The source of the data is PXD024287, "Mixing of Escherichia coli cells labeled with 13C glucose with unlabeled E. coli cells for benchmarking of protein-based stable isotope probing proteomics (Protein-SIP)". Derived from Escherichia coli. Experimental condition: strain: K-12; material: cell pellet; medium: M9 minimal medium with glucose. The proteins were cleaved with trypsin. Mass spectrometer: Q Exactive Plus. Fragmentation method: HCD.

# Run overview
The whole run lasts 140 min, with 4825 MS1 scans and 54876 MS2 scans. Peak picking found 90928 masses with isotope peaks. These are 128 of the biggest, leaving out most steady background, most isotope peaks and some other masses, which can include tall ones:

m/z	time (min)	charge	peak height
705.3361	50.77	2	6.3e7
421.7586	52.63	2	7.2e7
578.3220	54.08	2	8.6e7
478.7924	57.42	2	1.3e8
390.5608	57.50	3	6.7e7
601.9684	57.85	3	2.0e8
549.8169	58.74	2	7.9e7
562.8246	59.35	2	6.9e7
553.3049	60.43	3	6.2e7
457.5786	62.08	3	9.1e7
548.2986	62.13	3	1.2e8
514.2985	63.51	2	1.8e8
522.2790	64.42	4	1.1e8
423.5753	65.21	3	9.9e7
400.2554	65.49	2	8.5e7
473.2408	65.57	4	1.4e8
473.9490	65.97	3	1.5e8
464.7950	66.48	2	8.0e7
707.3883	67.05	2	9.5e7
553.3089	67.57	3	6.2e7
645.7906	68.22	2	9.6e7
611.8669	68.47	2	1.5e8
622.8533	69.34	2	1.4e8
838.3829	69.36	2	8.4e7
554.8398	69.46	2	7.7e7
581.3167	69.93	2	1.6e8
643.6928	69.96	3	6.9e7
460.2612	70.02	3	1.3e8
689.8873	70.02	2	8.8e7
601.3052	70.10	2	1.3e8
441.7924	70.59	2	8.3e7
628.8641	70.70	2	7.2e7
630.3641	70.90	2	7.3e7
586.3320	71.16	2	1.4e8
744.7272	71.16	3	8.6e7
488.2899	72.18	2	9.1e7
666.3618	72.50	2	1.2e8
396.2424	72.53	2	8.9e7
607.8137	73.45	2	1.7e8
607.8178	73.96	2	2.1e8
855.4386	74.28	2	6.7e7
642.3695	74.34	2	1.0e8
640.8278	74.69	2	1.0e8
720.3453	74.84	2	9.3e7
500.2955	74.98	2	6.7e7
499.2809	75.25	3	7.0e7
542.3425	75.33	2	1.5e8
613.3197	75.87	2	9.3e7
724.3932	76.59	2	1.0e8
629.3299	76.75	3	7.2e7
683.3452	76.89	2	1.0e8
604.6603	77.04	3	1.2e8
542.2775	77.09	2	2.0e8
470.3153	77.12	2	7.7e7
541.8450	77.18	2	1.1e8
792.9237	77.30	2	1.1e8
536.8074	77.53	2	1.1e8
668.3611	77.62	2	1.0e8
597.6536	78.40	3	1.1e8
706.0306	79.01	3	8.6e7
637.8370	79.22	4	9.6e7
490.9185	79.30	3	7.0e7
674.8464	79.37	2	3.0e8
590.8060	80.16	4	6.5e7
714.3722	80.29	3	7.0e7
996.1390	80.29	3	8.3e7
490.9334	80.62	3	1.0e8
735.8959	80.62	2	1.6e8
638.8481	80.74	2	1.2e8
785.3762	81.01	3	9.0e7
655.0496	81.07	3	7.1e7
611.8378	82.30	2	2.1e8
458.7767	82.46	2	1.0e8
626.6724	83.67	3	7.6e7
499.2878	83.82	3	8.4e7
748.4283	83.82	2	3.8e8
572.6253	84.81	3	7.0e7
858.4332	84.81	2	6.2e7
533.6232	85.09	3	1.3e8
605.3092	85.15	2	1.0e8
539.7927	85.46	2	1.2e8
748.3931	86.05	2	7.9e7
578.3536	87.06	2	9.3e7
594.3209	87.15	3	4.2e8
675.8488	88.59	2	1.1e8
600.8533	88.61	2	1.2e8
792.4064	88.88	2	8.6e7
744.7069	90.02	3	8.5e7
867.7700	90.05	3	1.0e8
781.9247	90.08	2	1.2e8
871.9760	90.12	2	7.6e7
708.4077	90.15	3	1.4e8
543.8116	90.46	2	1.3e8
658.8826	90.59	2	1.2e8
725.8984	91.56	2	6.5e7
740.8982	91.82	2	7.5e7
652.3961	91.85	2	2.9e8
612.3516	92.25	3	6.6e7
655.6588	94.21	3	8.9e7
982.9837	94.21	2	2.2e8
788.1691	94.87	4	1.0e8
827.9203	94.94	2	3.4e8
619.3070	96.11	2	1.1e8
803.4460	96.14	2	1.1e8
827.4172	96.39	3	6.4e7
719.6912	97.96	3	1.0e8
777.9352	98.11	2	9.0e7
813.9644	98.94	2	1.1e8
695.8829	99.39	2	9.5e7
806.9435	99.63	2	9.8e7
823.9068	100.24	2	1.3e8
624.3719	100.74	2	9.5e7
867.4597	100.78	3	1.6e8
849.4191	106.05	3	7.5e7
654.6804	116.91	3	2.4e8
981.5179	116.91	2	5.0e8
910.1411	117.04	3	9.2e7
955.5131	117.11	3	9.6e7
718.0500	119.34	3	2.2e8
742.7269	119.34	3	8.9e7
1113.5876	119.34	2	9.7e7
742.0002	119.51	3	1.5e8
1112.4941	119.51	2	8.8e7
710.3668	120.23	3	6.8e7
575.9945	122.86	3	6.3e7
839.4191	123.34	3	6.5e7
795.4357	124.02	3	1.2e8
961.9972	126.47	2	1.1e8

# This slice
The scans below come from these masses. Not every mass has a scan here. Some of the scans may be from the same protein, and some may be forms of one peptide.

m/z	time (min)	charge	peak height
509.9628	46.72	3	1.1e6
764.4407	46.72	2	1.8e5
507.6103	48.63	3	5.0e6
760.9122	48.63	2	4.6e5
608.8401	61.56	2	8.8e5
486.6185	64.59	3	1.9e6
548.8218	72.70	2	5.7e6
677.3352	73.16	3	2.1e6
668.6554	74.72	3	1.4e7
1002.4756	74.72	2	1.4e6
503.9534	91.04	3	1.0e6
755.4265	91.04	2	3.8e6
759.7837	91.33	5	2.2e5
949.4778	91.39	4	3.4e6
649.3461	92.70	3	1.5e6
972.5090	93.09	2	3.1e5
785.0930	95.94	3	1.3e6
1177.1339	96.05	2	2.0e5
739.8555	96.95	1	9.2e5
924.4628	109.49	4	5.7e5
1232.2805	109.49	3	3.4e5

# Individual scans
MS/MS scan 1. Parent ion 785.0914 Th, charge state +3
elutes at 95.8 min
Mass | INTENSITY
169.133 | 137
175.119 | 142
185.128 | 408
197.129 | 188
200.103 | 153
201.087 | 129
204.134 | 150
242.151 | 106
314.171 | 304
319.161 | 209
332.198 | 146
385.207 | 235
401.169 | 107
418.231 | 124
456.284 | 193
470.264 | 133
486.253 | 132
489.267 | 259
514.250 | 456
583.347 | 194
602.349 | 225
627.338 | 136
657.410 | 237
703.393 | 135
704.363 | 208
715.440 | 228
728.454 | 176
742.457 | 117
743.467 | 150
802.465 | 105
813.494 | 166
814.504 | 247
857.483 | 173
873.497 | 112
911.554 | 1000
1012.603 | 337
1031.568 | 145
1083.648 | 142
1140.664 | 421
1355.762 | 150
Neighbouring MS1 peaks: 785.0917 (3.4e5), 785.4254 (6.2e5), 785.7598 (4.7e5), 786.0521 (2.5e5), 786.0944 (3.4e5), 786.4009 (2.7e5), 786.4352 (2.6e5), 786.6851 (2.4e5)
Ion assignments:
y2 +GK	204.13
y3 +D	319.16
y4 +V	418.23
y5 +A	489.27
y6 +L	602.35
y7 +L	715.44
y8 +V	814.50
y9 +P	911.55
y9^2	456.28
y10 +T	1012.60
y11 +A	1083.65
y12 +G	1140.66
y14 +SQ	1355.76
b2 +AI	185.13
b3 +E	314.17
b4 +A	385.21
b5 +E	514.25
b6 +I	627.34
a5	486.25
PV-28 internal	169.13
PV internal	197.13
AQ internal	200.10
EA internal	201.09
Candidates:
#1 AIEAEITAQASQGATPVLLAVDGK - 99%
From: Copper-exporting P-type ATPase (copA, Q59385)

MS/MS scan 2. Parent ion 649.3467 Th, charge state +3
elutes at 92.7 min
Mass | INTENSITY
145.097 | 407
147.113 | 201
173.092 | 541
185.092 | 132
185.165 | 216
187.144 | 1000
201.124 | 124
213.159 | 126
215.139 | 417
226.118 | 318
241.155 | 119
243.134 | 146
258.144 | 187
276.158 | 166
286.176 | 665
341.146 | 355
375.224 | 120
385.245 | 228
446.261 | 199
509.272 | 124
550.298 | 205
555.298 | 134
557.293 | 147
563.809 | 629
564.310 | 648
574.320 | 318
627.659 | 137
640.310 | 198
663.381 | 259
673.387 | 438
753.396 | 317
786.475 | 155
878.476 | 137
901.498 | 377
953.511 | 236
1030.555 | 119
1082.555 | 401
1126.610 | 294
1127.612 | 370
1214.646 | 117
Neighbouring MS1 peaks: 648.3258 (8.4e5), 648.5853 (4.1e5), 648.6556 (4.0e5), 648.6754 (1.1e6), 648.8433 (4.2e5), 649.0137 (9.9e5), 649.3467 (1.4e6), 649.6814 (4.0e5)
Ion assignments:
y1 +K	147.11
y2 +E	276.16
y3 +V	375.22
y4 +A	446.26
y5 +Q	574.32
y6 +V	673.39
y7 +L	786.48
y8 +D	901.50
y10 +PQ	1126.61
y10^2	563.81
b2 +TA	173.09
b3 +L	286.18
b4 +V	385.25
y2-18	258.14
y5-17	557.29
b6-18	555.30
a2	145.10
SP internal	185.09
LV-28 internal	185.17
LV internal	213.16
PQ internal	226.12
PQD internal	341.15
y10^2 M+1	564.31
y10 M+1	1127.61
Candidates:
#1 TALVMGSASPQDLVQAVEK as its M+2 isotope - 99%
From: Copper-exporting P-type ATPase (copA, Q59385)

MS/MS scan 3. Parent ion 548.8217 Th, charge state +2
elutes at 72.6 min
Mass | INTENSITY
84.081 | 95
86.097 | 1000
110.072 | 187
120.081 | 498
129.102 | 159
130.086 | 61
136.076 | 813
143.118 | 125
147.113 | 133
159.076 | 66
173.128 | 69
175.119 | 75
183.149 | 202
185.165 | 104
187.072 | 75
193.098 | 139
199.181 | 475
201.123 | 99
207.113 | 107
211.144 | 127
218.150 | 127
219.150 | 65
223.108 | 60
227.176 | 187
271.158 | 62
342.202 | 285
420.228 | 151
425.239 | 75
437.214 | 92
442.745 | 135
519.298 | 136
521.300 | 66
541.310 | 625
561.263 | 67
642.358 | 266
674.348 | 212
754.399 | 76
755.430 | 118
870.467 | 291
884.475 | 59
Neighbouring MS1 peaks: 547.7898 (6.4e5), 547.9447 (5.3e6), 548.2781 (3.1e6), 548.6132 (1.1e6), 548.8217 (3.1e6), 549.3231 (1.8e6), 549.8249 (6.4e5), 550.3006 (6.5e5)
Ion assignments:
y1 +R	175.12
y5	541.31
y5^2	271.16
y6 +T	642.36
y8 +DL	870.47
b2 +LL	227.18
b3 +D	342.20
a2	199.18
imm(L/I)	86.10
Candidates:
#1 LLDLTPPTAR - 99%
From: Copper-exporting P-type ATPase (copA, Q59385)

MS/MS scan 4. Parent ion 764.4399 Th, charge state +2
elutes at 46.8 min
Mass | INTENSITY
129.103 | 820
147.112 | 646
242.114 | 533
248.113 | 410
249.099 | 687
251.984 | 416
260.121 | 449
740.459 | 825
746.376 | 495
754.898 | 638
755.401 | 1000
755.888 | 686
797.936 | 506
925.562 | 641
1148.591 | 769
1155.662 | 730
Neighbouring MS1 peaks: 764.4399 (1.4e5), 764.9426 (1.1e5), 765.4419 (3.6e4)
Ion assignments:
y1 +K	147.11
y7	740.46
y11	1155.66
b3 +TGT	260.12
y1-18	129.10
b3-18	242.11
Candidates:
#1 TGTLTEGKPQVVAVK - 90%
From: Copper-exporting P-type ATPase (copA, Q59385)

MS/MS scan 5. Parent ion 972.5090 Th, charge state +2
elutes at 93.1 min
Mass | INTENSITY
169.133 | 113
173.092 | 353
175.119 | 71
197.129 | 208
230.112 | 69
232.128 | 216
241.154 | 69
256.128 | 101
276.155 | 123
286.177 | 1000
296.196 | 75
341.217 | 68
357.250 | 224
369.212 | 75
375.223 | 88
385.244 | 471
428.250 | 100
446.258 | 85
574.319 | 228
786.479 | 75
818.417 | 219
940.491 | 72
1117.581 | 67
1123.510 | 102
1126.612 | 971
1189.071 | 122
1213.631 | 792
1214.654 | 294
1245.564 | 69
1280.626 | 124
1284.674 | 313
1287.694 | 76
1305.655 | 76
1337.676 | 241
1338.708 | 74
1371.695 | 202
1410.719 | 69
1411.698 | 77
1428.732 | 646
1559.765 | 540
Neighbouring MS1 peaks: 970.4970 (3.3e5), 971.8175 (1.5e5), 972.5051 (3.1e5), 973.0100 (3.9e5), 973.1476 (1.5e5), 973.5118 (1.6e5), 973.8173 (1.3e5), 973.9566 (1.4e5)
Ion assignments:
y2 +EK	276.16
y3 +V	375.22
y4 +A	446.26
y5 +Q	574.32
y7 +LV	786.48
y10 +PQD	1126.61
y11 +S	1213.63
y12 +A	1284.67
y13 +S	1371.70
y14 +G	1428.73
y15 +M	1559.77
b2 +TA	173.09
b3 +L	286.18
b4 +V	385.24
b9	818.42
y4-18	428.25
y14-18	1410.72
y14-17	1411.70
a4	357.25
ASP internal	256.13
LVQ internal	341.22
Candidates:
#1 TALVMGSASPQDLVQAVEK - 99%
From: Copper-exporting P-type ATPase (copA, Q59385)

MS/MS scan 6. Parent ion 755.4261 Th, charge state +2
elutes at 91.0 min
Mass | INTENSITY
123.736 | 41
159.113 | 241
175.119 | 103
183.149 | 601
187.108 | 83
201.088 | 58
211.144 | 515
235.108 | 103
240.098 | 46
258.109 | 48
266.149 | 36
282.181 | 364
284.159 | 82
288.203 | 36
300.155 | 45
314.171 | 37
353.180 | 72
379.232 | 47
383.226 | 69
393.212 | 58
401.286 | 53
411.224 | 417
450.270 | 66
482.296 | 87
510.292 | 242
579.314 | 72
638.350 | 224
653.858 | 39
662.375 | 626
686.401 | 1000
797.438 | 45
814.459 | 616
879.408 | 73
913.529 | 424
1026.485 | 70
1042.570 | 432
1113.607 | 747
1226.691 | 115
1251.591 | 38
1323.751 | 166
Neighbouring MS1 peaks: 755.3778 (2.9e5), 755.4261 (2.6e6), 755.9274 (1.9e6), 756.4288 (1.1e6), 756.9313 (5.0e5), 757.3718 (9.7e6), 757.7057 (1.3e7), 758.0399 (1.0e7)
Ion assignments:
y1 +R	175.12
y2 +L	288.20
y3 +L	401.29
y6 +PGM	686.40
y7 +Q	814.46
y8 +V	913.53
y9 +E	1042.57
y10 +A	1113.61
y11 +L	1226.69
y12 +P	1323.75
y12^2	662.38
b2 +SV	187.11
b3 +P	284.16
y7-17	797.44
y12-17^2	653.86
b3-18	266.15
b4-18	379.23
b5-18	450.27
b6-18	579.31
a2	159.11
PL-28 internal	183.15
AE internal	201.09
PL internal	211.14
PLA internal	282.18
AEV internal	300.16
LAE internal	314.17
PLAE internal	411.22
PLAEV internal	510.29
PLAEVQ internal	638.35
Candidates:
#1 SVPLAEVQPGMLLR - 99%
From: Copper-exporting P-type ATPase (copA, Q59385)

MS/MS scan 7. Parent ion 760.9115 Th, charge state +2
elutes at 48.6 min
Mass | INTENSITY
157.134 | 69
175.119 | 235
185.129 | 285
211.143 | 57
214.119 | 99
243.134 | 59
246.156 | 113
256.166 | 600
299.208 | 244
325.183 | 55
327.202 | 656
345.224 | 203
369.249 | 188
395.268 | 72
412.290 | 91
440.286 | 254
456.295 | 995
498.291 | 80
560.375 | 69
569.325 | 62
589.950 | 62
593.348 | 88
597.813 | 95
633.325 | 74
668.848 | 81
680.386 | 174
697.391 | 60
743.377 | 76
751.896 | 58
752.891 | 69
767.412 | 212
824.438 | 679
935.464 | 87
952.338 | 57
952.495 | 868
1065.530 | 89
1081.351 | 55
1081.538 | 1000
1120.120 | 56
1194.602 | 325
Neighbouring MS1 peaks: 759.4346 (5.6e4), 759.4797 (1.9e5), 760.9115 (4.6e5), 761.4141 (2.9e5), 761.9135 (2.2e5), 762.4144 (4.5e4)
Ion assignments:
y1 +R	175.12
y2 +A	246.16
y4 +PL	456.30
y5 +H	593.35
y6 +S	680.39
y7 +S	767.41
y8 +G	824.44
y9 +Q	952.50
y10 +E	1081.54
y11 +L	1194.60
y11^2	597.81
y12^2 +A	633.33
y13^2 +A	668.85
b2 +LA	185.13
b3 +A	256.17
b4 +A	327.20
b5 +L	440.29
b6 +E	569.33
b7 +Q	697.39
b11	1065.53
y9-17	935.46
a2	157.13
a4	299.21
a5	412.29
p-18^2	751.90
PL internal	211.14
AAA internal	214.12
LE internal	243.13
Candidates:
#1 LAAALEQGSSHPLAR - 99%
From: Copper-exporting P-type ATPase (copA, Q59385)

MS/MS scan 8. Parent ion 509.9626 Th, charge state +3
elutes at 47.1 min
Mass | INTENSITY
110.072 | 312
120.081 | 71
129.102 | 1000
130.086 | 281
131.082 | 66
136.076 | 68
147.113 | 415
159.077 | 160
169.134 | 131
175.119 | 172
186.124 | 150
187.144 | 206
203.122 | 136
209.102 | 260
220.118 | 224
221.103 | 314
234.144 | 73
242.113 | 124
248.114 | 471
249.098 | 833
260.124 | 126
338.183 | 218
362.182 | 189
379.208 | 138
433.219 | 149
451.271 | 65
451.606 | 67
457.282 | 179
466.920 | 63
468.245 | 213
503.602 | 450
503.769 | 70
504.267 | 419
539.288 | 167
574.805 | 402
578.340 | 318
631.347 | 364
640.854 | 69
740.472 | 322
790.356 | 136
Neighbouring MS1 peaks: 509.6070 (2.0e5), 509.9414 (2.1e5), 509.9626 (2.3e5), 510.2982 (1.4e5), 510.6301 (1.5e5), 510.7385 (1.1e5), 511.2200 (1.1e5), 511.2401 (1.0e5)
Same neutral mass as scan 4, at another charge and at about the same time. The peaks in common include that scan's b3, y1 and y7.
Ion assignments:
y1 +K	147.11
y7	740.47
y11^2	578.34
b2 +TG	159.08
b3 +T	260.12
y1-18	129.10
y1-17	130.09
b3-18	242.11
a2	131.08
Candidates:
#1 TGTLTEGKPQVVAVK - 90%
From: Copper-exporting P-type ATPase (copA, Q59385)

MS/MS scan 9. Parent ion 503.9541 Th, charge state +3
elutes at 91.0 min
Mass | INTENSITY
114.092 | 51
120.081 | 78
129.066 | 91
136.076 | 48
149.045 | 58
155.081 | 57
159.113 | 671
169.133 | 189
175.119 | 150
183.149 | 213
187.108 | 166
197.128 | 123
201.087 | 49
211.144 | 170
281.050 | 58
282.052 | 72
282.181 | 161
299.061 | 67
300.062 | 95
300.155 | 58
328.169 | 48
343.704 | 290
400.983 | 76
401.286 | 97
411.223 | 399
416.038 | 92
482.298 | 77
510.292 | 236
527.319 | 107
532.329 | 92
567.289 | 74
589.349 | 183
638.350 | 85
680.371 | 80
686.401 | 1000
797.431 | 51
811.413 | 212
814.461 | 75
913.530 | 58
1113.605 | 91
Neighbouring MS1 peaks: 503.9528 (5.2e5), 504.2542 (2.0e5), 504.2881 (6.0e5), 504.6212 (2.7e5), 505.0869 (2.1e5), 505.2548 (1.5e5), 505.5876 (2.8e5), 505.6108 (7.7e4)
The same neutral mass as scan 6, at another charge and at about the same time. The peaks in common include scan 6's b2, y1, y3, y6, y7, y8 and y10.
Ion assignments:
y1 +R	175.12
y3 +LL	401.29
y4 +M	532.33
y5 +G	589.35
y6 +P	686.40
y6^2	343.70
y7 +Q	814.46
y8 +V	913.53
y10 +AE	1113.61
b2 +SV	187.11
y7-17	797.43
a2	159.11
PG internal	155.08
VP-28 internal	169.13
PL-28 internal	183.15
VP internal	197.13
AE internal	201.09
PL internal	211.14
PLA internal	282.18
AEV internal	300.16
PLAE internal	411.22
PLAEV internal	510.29
PLAEVQ internal	638.35
Candidates:
#1 SVPLAEVQPGMLLR - 99%
From: Copper-exporting P-type ATPase (copA, Q59385)

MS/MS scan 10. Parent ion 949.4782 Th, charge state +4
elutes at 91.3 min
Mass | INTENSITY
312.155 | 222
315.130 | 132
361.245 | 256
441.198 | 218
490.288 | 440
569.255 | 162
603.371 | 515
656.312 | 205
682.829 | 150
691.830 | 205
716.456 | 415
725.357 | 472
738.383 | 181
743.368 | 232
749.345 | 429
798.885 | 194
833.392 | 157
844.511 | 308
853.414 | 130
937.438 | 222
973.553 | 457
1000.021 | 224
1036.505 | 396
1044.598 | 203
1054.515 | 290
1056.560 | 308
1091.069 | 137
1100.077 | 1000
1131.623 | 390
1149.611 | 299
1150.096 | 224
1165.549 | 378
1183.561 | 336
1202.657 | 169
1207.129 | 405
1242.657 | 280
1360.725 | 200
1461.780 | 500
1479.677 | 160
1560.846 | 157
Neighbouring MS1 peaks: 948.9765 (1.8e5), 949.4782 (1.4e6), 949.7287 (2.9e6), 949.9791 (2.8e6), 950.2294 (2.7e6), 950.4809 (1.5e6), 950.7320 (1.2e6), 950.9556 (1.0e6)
Ion assignments:
y3 +TIK	361.25
y4 +E	490.29
y5 +I	603.37
y6 +L	716.46
y7 +Q	844.51
y8 +E	973.55
y9 +A	1044.60
y10 +S	1131.62
y11 +A	1202.66
y13 +GT	1360.73
y14 +T	1461.78
y15 +V	1560.85
y19^2	1000.02
y20^2 +I	1056.56
y21^2 +S	1100.08
y22^2 +V	1149.61
y23^2 +D	1207.13
y24^2 +A	1242.66
b6	743.37
b9 +PDV	1054.52
b10 +E	1183.56
b11^2 +Q	656.31
b12^2 +A	691.83
b13^2 +D	749.35
b14^2 +V	798.89
y21-18^2	1091.07
b3-18	312.16
b4-18	441.20
b5-18	569.26
b6-18	725.36
b8-18	937.44
b9-18	1036.51
b10-18	1165.55
b12-18^2	682.83
b13-18	1479.68
b15-18^2	833.39
QAD internal	315.13
Candidates:
#1 ESLEQRPDVEQADVSITEAHVTGTASAEQLIETIK - 99%
From: Copper-exporting P-type ATPase (copA, Q59385)

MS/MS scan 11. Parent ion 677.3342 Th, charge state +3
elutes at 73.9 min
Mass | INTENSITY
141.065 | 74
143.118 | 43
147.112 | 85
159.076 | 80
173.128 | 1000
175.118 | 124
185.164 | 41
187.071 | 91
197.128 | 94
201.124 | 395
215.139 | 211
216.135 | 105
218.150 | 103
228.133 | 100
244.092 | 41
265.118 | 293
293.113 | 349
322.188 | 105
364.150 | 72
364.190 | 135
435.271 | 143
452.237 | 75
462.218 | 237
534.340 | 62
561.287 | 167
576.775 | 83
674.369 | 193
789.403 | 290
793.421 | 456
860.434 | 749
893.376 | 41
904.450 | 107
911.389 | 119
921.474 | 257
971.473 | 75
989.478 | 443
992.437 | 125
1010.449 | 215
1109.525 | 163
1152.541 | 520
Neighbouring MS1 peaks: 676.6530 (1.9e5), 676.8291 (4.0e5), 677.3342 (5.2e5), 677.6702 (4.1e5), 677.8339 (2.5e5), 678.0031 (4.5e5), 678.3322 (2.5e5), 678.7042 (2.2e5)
Ion assignments:
y1 +R	175.12
y2 +F	322.19
y3 +L	435.27
y4 +V	534.34
y7 +DGS	793.42
y8 +Q	921.47
b2 +GE	187.07
b3 +G	244.09
b10	911.39
b11 +V	1010.45
b12 +V	1109.53
y8-17	904.45
y8-18^2	452.24
b10-18	893.38
b11-18	992.44
a2	159.08
Candidates:
#1 GEGDSVHAGTVVQDGSVLFR - 99%
From: Copper-exporting P-type ATPase (copA, Q59385)

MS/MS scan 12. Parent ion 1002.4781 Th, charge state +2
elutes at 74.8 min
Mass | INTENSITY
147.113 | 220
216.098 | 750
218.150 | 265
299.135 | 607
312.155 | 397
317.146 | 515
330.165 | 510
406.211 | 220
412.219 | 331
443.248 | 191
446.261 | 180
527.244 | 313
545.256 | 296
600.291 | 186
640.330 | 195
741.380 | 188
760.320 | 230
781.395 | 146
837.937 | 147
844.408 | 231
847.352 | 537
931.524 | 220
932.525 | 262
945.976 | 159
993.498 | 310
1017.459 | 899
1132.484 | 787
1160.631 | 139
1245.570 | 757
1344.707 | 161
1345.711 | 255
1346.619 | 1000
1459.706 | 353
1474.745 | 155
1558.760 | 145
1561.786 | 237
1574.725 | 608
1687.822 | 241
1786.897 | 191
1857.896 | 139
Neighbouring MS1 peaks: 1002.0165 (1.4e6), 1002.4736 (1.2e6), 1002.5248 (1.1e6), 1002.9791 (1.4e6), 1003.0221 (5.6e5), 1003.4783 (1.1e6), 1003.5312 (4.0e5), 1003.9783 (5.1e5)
Ion assignments:
y1 +K	147.11
y3 +C(cam)V	406.21
y5 +GH	600.29
y6 +C(cam)	760.32
y7 +S	847.35
y9 +GL	1017.46
y10 +D	1132.48
y11 +L	1245.57
y12 +T	1346.62
y13 +L	1459.71
y14 +D	1574.73
y15 +I	1687.82
y15^2	844.41
b2 +SQ	216.10
b3 +T	317.15
b5 +ID	545.26
b3-18	299.14
b4-18	412.22
b5-18	527.24
b6-18	640.33
b7-18	741.38
Candidates:
#1 SQTIDLTLDGLSC(cam)GHC(cam)VK - 99%
From: Copper-exporting P-type ATPase (copA, Q59385)
Looks chimeric with: ISELSEGQIDTLRDEVAK [z=2] - y2 218.15, b3 330.17, b4 443.25, y4 446.26, y8 931.52, y12 1344.71

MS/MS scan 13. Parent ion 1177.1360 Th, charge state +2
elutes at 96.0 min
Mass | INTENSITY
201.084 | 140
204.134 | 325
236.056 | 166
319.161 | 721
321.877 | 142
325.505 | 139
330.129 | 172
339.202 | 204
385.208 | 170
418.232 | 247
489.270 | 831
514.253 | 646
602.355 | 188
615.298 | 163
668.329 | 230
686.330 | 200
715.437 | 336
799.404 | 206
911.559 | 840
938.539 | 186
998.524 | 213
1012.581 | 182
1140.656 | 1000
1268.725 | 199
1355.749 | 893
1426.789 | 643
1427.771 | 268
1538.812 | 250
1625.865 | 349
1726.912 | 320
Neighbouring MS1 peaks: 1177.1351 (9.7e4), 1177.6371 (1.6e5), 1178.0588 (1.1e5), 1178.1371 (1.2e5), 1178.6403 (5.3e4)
Same neutral mass as scan 1, at another charge and at about the same time. Recurring here: that scan's y3, y4, y5, y6, y7, y9, y12 and y14.
Ion assignments:
y2 +GK	204.13
y3 +D	319.16
y4 +V	418.23
y5 +A	489.27
y6 +L	602.36
y7 +L	715.44
y9 +PV	911.56
y12 +GAT	1140.66
y13 +Q	1268.73
y14 +S	1355.75
y15 +A	1426.79
y17 +AQ	1625.87
y18 +T	1726.91
b4	385.21
b5 +E	514.25
b8 +ITA	799.40
b10 +QA	998.52
EAE internal	330.13
Candidates:
#1 AIEAEITAQASQGATPVLLAVDGK - 99%
From: Copper-exporting P-type ATPase (copA, Q59385)

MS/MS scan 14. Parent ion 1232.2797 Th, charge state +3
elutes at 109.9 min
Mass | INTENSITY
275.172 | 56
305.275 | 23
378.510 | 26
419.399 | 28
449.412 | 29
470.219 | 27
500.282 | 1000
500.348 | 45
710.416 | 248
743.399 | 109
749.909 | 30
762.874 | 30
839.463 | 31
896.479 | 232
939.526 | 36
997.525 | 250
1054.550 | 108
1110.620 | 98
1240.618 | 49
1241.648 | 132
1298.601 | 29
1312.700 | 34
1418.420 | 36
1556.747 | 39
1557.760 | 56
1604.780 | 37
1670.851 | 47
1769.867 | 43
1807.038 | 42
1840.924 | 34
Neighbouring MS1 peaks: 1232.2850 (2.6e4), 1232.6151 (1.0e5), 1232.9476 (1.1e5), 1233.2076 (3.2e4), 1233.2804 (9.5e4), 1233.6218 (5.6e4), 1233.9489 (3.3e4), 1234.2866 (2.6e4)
Ion assignments:
y2 +QK	275.17
y4 +PQ	500.28
y6 +PI	710.42
y7 +E	839.46
y8 +G	896.48
y9 +T	997.53
y10 +L	1110.62
y11 +M	1241.65
y12 +A	1312.70
y14 +DE	1556.75
b7	743.40
b9 +PV	939.53
b10 +D	1054.55
b12 +GE	1240.62
b5-18	470.22
y14 M+1	1557.76
Candidates:
#1 LTTGDRVPVDGEITQGEAWLDEAMLTGEPIPQQK - 90%
From: Copper-exporting P-type ATPase (copA, Q59385)

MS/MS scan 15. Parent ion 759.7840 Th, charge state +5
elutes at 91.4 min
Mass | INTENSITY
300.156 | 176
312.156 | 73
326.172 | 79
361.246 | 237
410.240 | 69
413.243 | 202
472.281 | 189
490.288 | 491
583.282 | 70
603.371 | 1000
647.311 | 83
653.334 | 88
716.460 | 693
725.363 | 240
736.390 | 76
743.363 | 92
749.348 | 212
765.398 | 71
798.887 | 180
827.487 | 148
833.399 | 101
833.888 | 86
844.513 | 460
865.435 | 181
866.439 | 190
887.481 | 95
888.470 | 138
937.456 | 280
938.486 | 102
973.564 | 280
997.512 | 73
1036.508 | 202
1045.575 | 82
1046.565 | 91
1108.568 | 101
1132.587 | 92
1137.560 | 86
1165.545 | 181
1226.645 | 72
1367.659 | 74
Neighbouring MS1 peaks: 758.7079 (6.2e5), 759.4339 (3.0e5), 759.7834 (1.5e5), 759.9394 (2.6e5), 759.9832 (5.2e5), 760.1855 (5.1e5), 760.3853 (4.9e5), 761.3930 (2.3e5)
Same neutral mass as scan 10, in a different charge state and at about the same time. Shared peaks include that scan's b13^2, b14^2, y3, y4, y5, y6, y7 and y8.
Ion assignments:
y3 +TIK	361.25
y4 +E	490.29
y5 +I	603.37
y6 +L	716.46
y7 +Q	844.51
y8 +E	973.56
b6	743.36
b13^2	749.35
b14^2 +V	798.89
y4-18	472.28
y7-17	827.49
b3-18	312.16
b6-18	725.36
b9-18	1036.51
b10-18	1165.55
b10-18^2	583.28
b11-18^2	647.31
b15-18^2	833.40
b15-17^2	833.89
b26-17^2	1367.66
Candidates:
#1 ESLEQRPDVEQADVSITEAHVTGTASAEQLIETIK - 90%
From: Copper-exporting P-type ATPase (copA, Q59385)

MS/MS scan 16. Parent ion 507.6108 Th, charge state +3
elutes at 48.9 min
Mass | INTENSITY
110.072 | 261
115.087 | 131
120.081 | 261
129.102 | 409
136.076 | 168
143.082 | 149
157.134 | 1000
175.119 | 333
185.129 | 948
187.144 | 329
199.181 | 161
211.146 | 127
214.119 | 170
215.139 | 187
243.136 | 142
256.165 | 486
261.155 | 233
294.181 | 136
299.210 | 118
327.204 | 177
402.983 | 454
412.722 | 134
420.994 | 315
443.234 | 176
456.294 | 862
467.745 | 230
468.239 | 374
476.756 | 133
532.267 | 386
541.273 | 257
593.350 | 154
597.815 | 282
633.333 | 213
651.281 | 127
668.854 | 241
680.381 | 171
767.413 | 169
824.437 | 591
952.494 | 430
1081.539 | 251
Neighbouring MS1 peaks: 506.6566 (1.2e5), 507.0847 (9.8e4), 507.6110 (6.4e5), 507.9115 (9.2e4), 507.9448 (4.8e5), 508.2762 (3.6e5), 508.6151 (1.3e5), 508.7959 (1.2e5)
The same neutral mass as scan 7, at another charge and at about the same time. Shared peaks include scan 7's y6, y7, y8, y9, y10, y11^2, y12^2 and y13^2.
Ion assignments:
y1 +R	175.12
y4 +PLA	456.29
y5 +H	593.35
y6 +S	680.38
y7 +S	767.41
y8 +G	824.44
y8^2	412.72
y9 +Q	952.49
y9^2	476.76
y10 +E	1081.54
y10^2	541.27
y11^2 +L	597.82
y12^2 +A	633.33
y13^2 +A	668.85
b2 +LA	185.13
b3 +A	256.17
b4 +A	327.20
y9-18^2	467.75
y9-17^2	468.24
y10-18^2	532.27
a2	157.13
a4	299.21
AA-28 internal	115.09
AA internal	143.08
PL internal	211.15
AAA internal	214.12
LE-28 internal	215.14
LE internal	243.14
imm(H)	110.07
Candidates:
#1 LAAALEQGSSHPLAR - 99%
From: Copper-exporting P-type ATPase (copA, Q59385)

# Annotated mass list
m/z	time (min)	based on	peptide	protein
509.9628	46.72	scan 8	TGTLTEGKPQVVAVK	copA
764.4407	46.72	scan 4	TGTLTEGKPQVVAVK	copA
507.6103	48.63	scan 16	LAAALEQGSSHPLAR	copA
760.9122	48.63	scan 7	LAAALEQGSSHPLAR	copA
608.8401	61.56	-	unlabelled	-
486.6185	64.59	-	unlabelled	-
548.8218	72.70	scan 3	LLDLTPPTAR	copA
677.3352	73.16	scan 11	GEGDSVHAGTVVQDGSVLFR	copA
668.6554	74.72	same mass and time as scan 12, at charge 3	SQTIDLTLDGLSC(cam)GHC(cam)VK	copA
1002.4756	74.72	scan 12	SQTIDLTLDGLSC(cam)GHC(cam)VK	copA
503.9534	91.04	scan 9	SVPLAEVQPGMLLR	copA
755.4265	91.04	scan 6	SVPLAEVQPGMLLR	copA
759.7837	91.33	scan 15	ESLEQRPDVEQADVSITEAHVTGTASAEQLIETIK	copA
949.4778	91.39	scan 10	ESLEQRPDVEQADVSITEAHVTGTASAEQLIETIK	copA
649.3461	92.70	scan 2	TALVMGSASPQDLVQAVEK as its M+2 isotope	copA
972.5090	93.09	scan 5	TALVMGSASPQDLVQAVEK	copA
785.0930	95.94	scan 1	AIEAEITAQASQGATPVLLAVDGK	copA
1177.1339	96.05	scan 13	AIEAEITAQASQGATPVLLAVDGK	copA
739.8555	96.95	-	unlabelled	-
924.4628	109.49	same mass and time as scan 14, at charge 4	LTTGDRVPVDGEITQGEAWLDEAMLTGEPIPQQK	copA
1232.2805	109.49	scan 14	LTTGDRVPVDGEITQGEAWLDEAMLTGEPIPQQK	copA

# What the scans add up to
- Scans 1, 2, 3, 4, 5, 6, 7, 8, 9, 10, 11, 12, 13, 14, 15 and 16: 10 peptides of Copper-exporting P-type ATPase (copA, Q59385). These scans cover residues 2-19, 23-57, 138-156, 317-326, 335-402, 525-539, 552-566 and 617-640 of its 834 residues.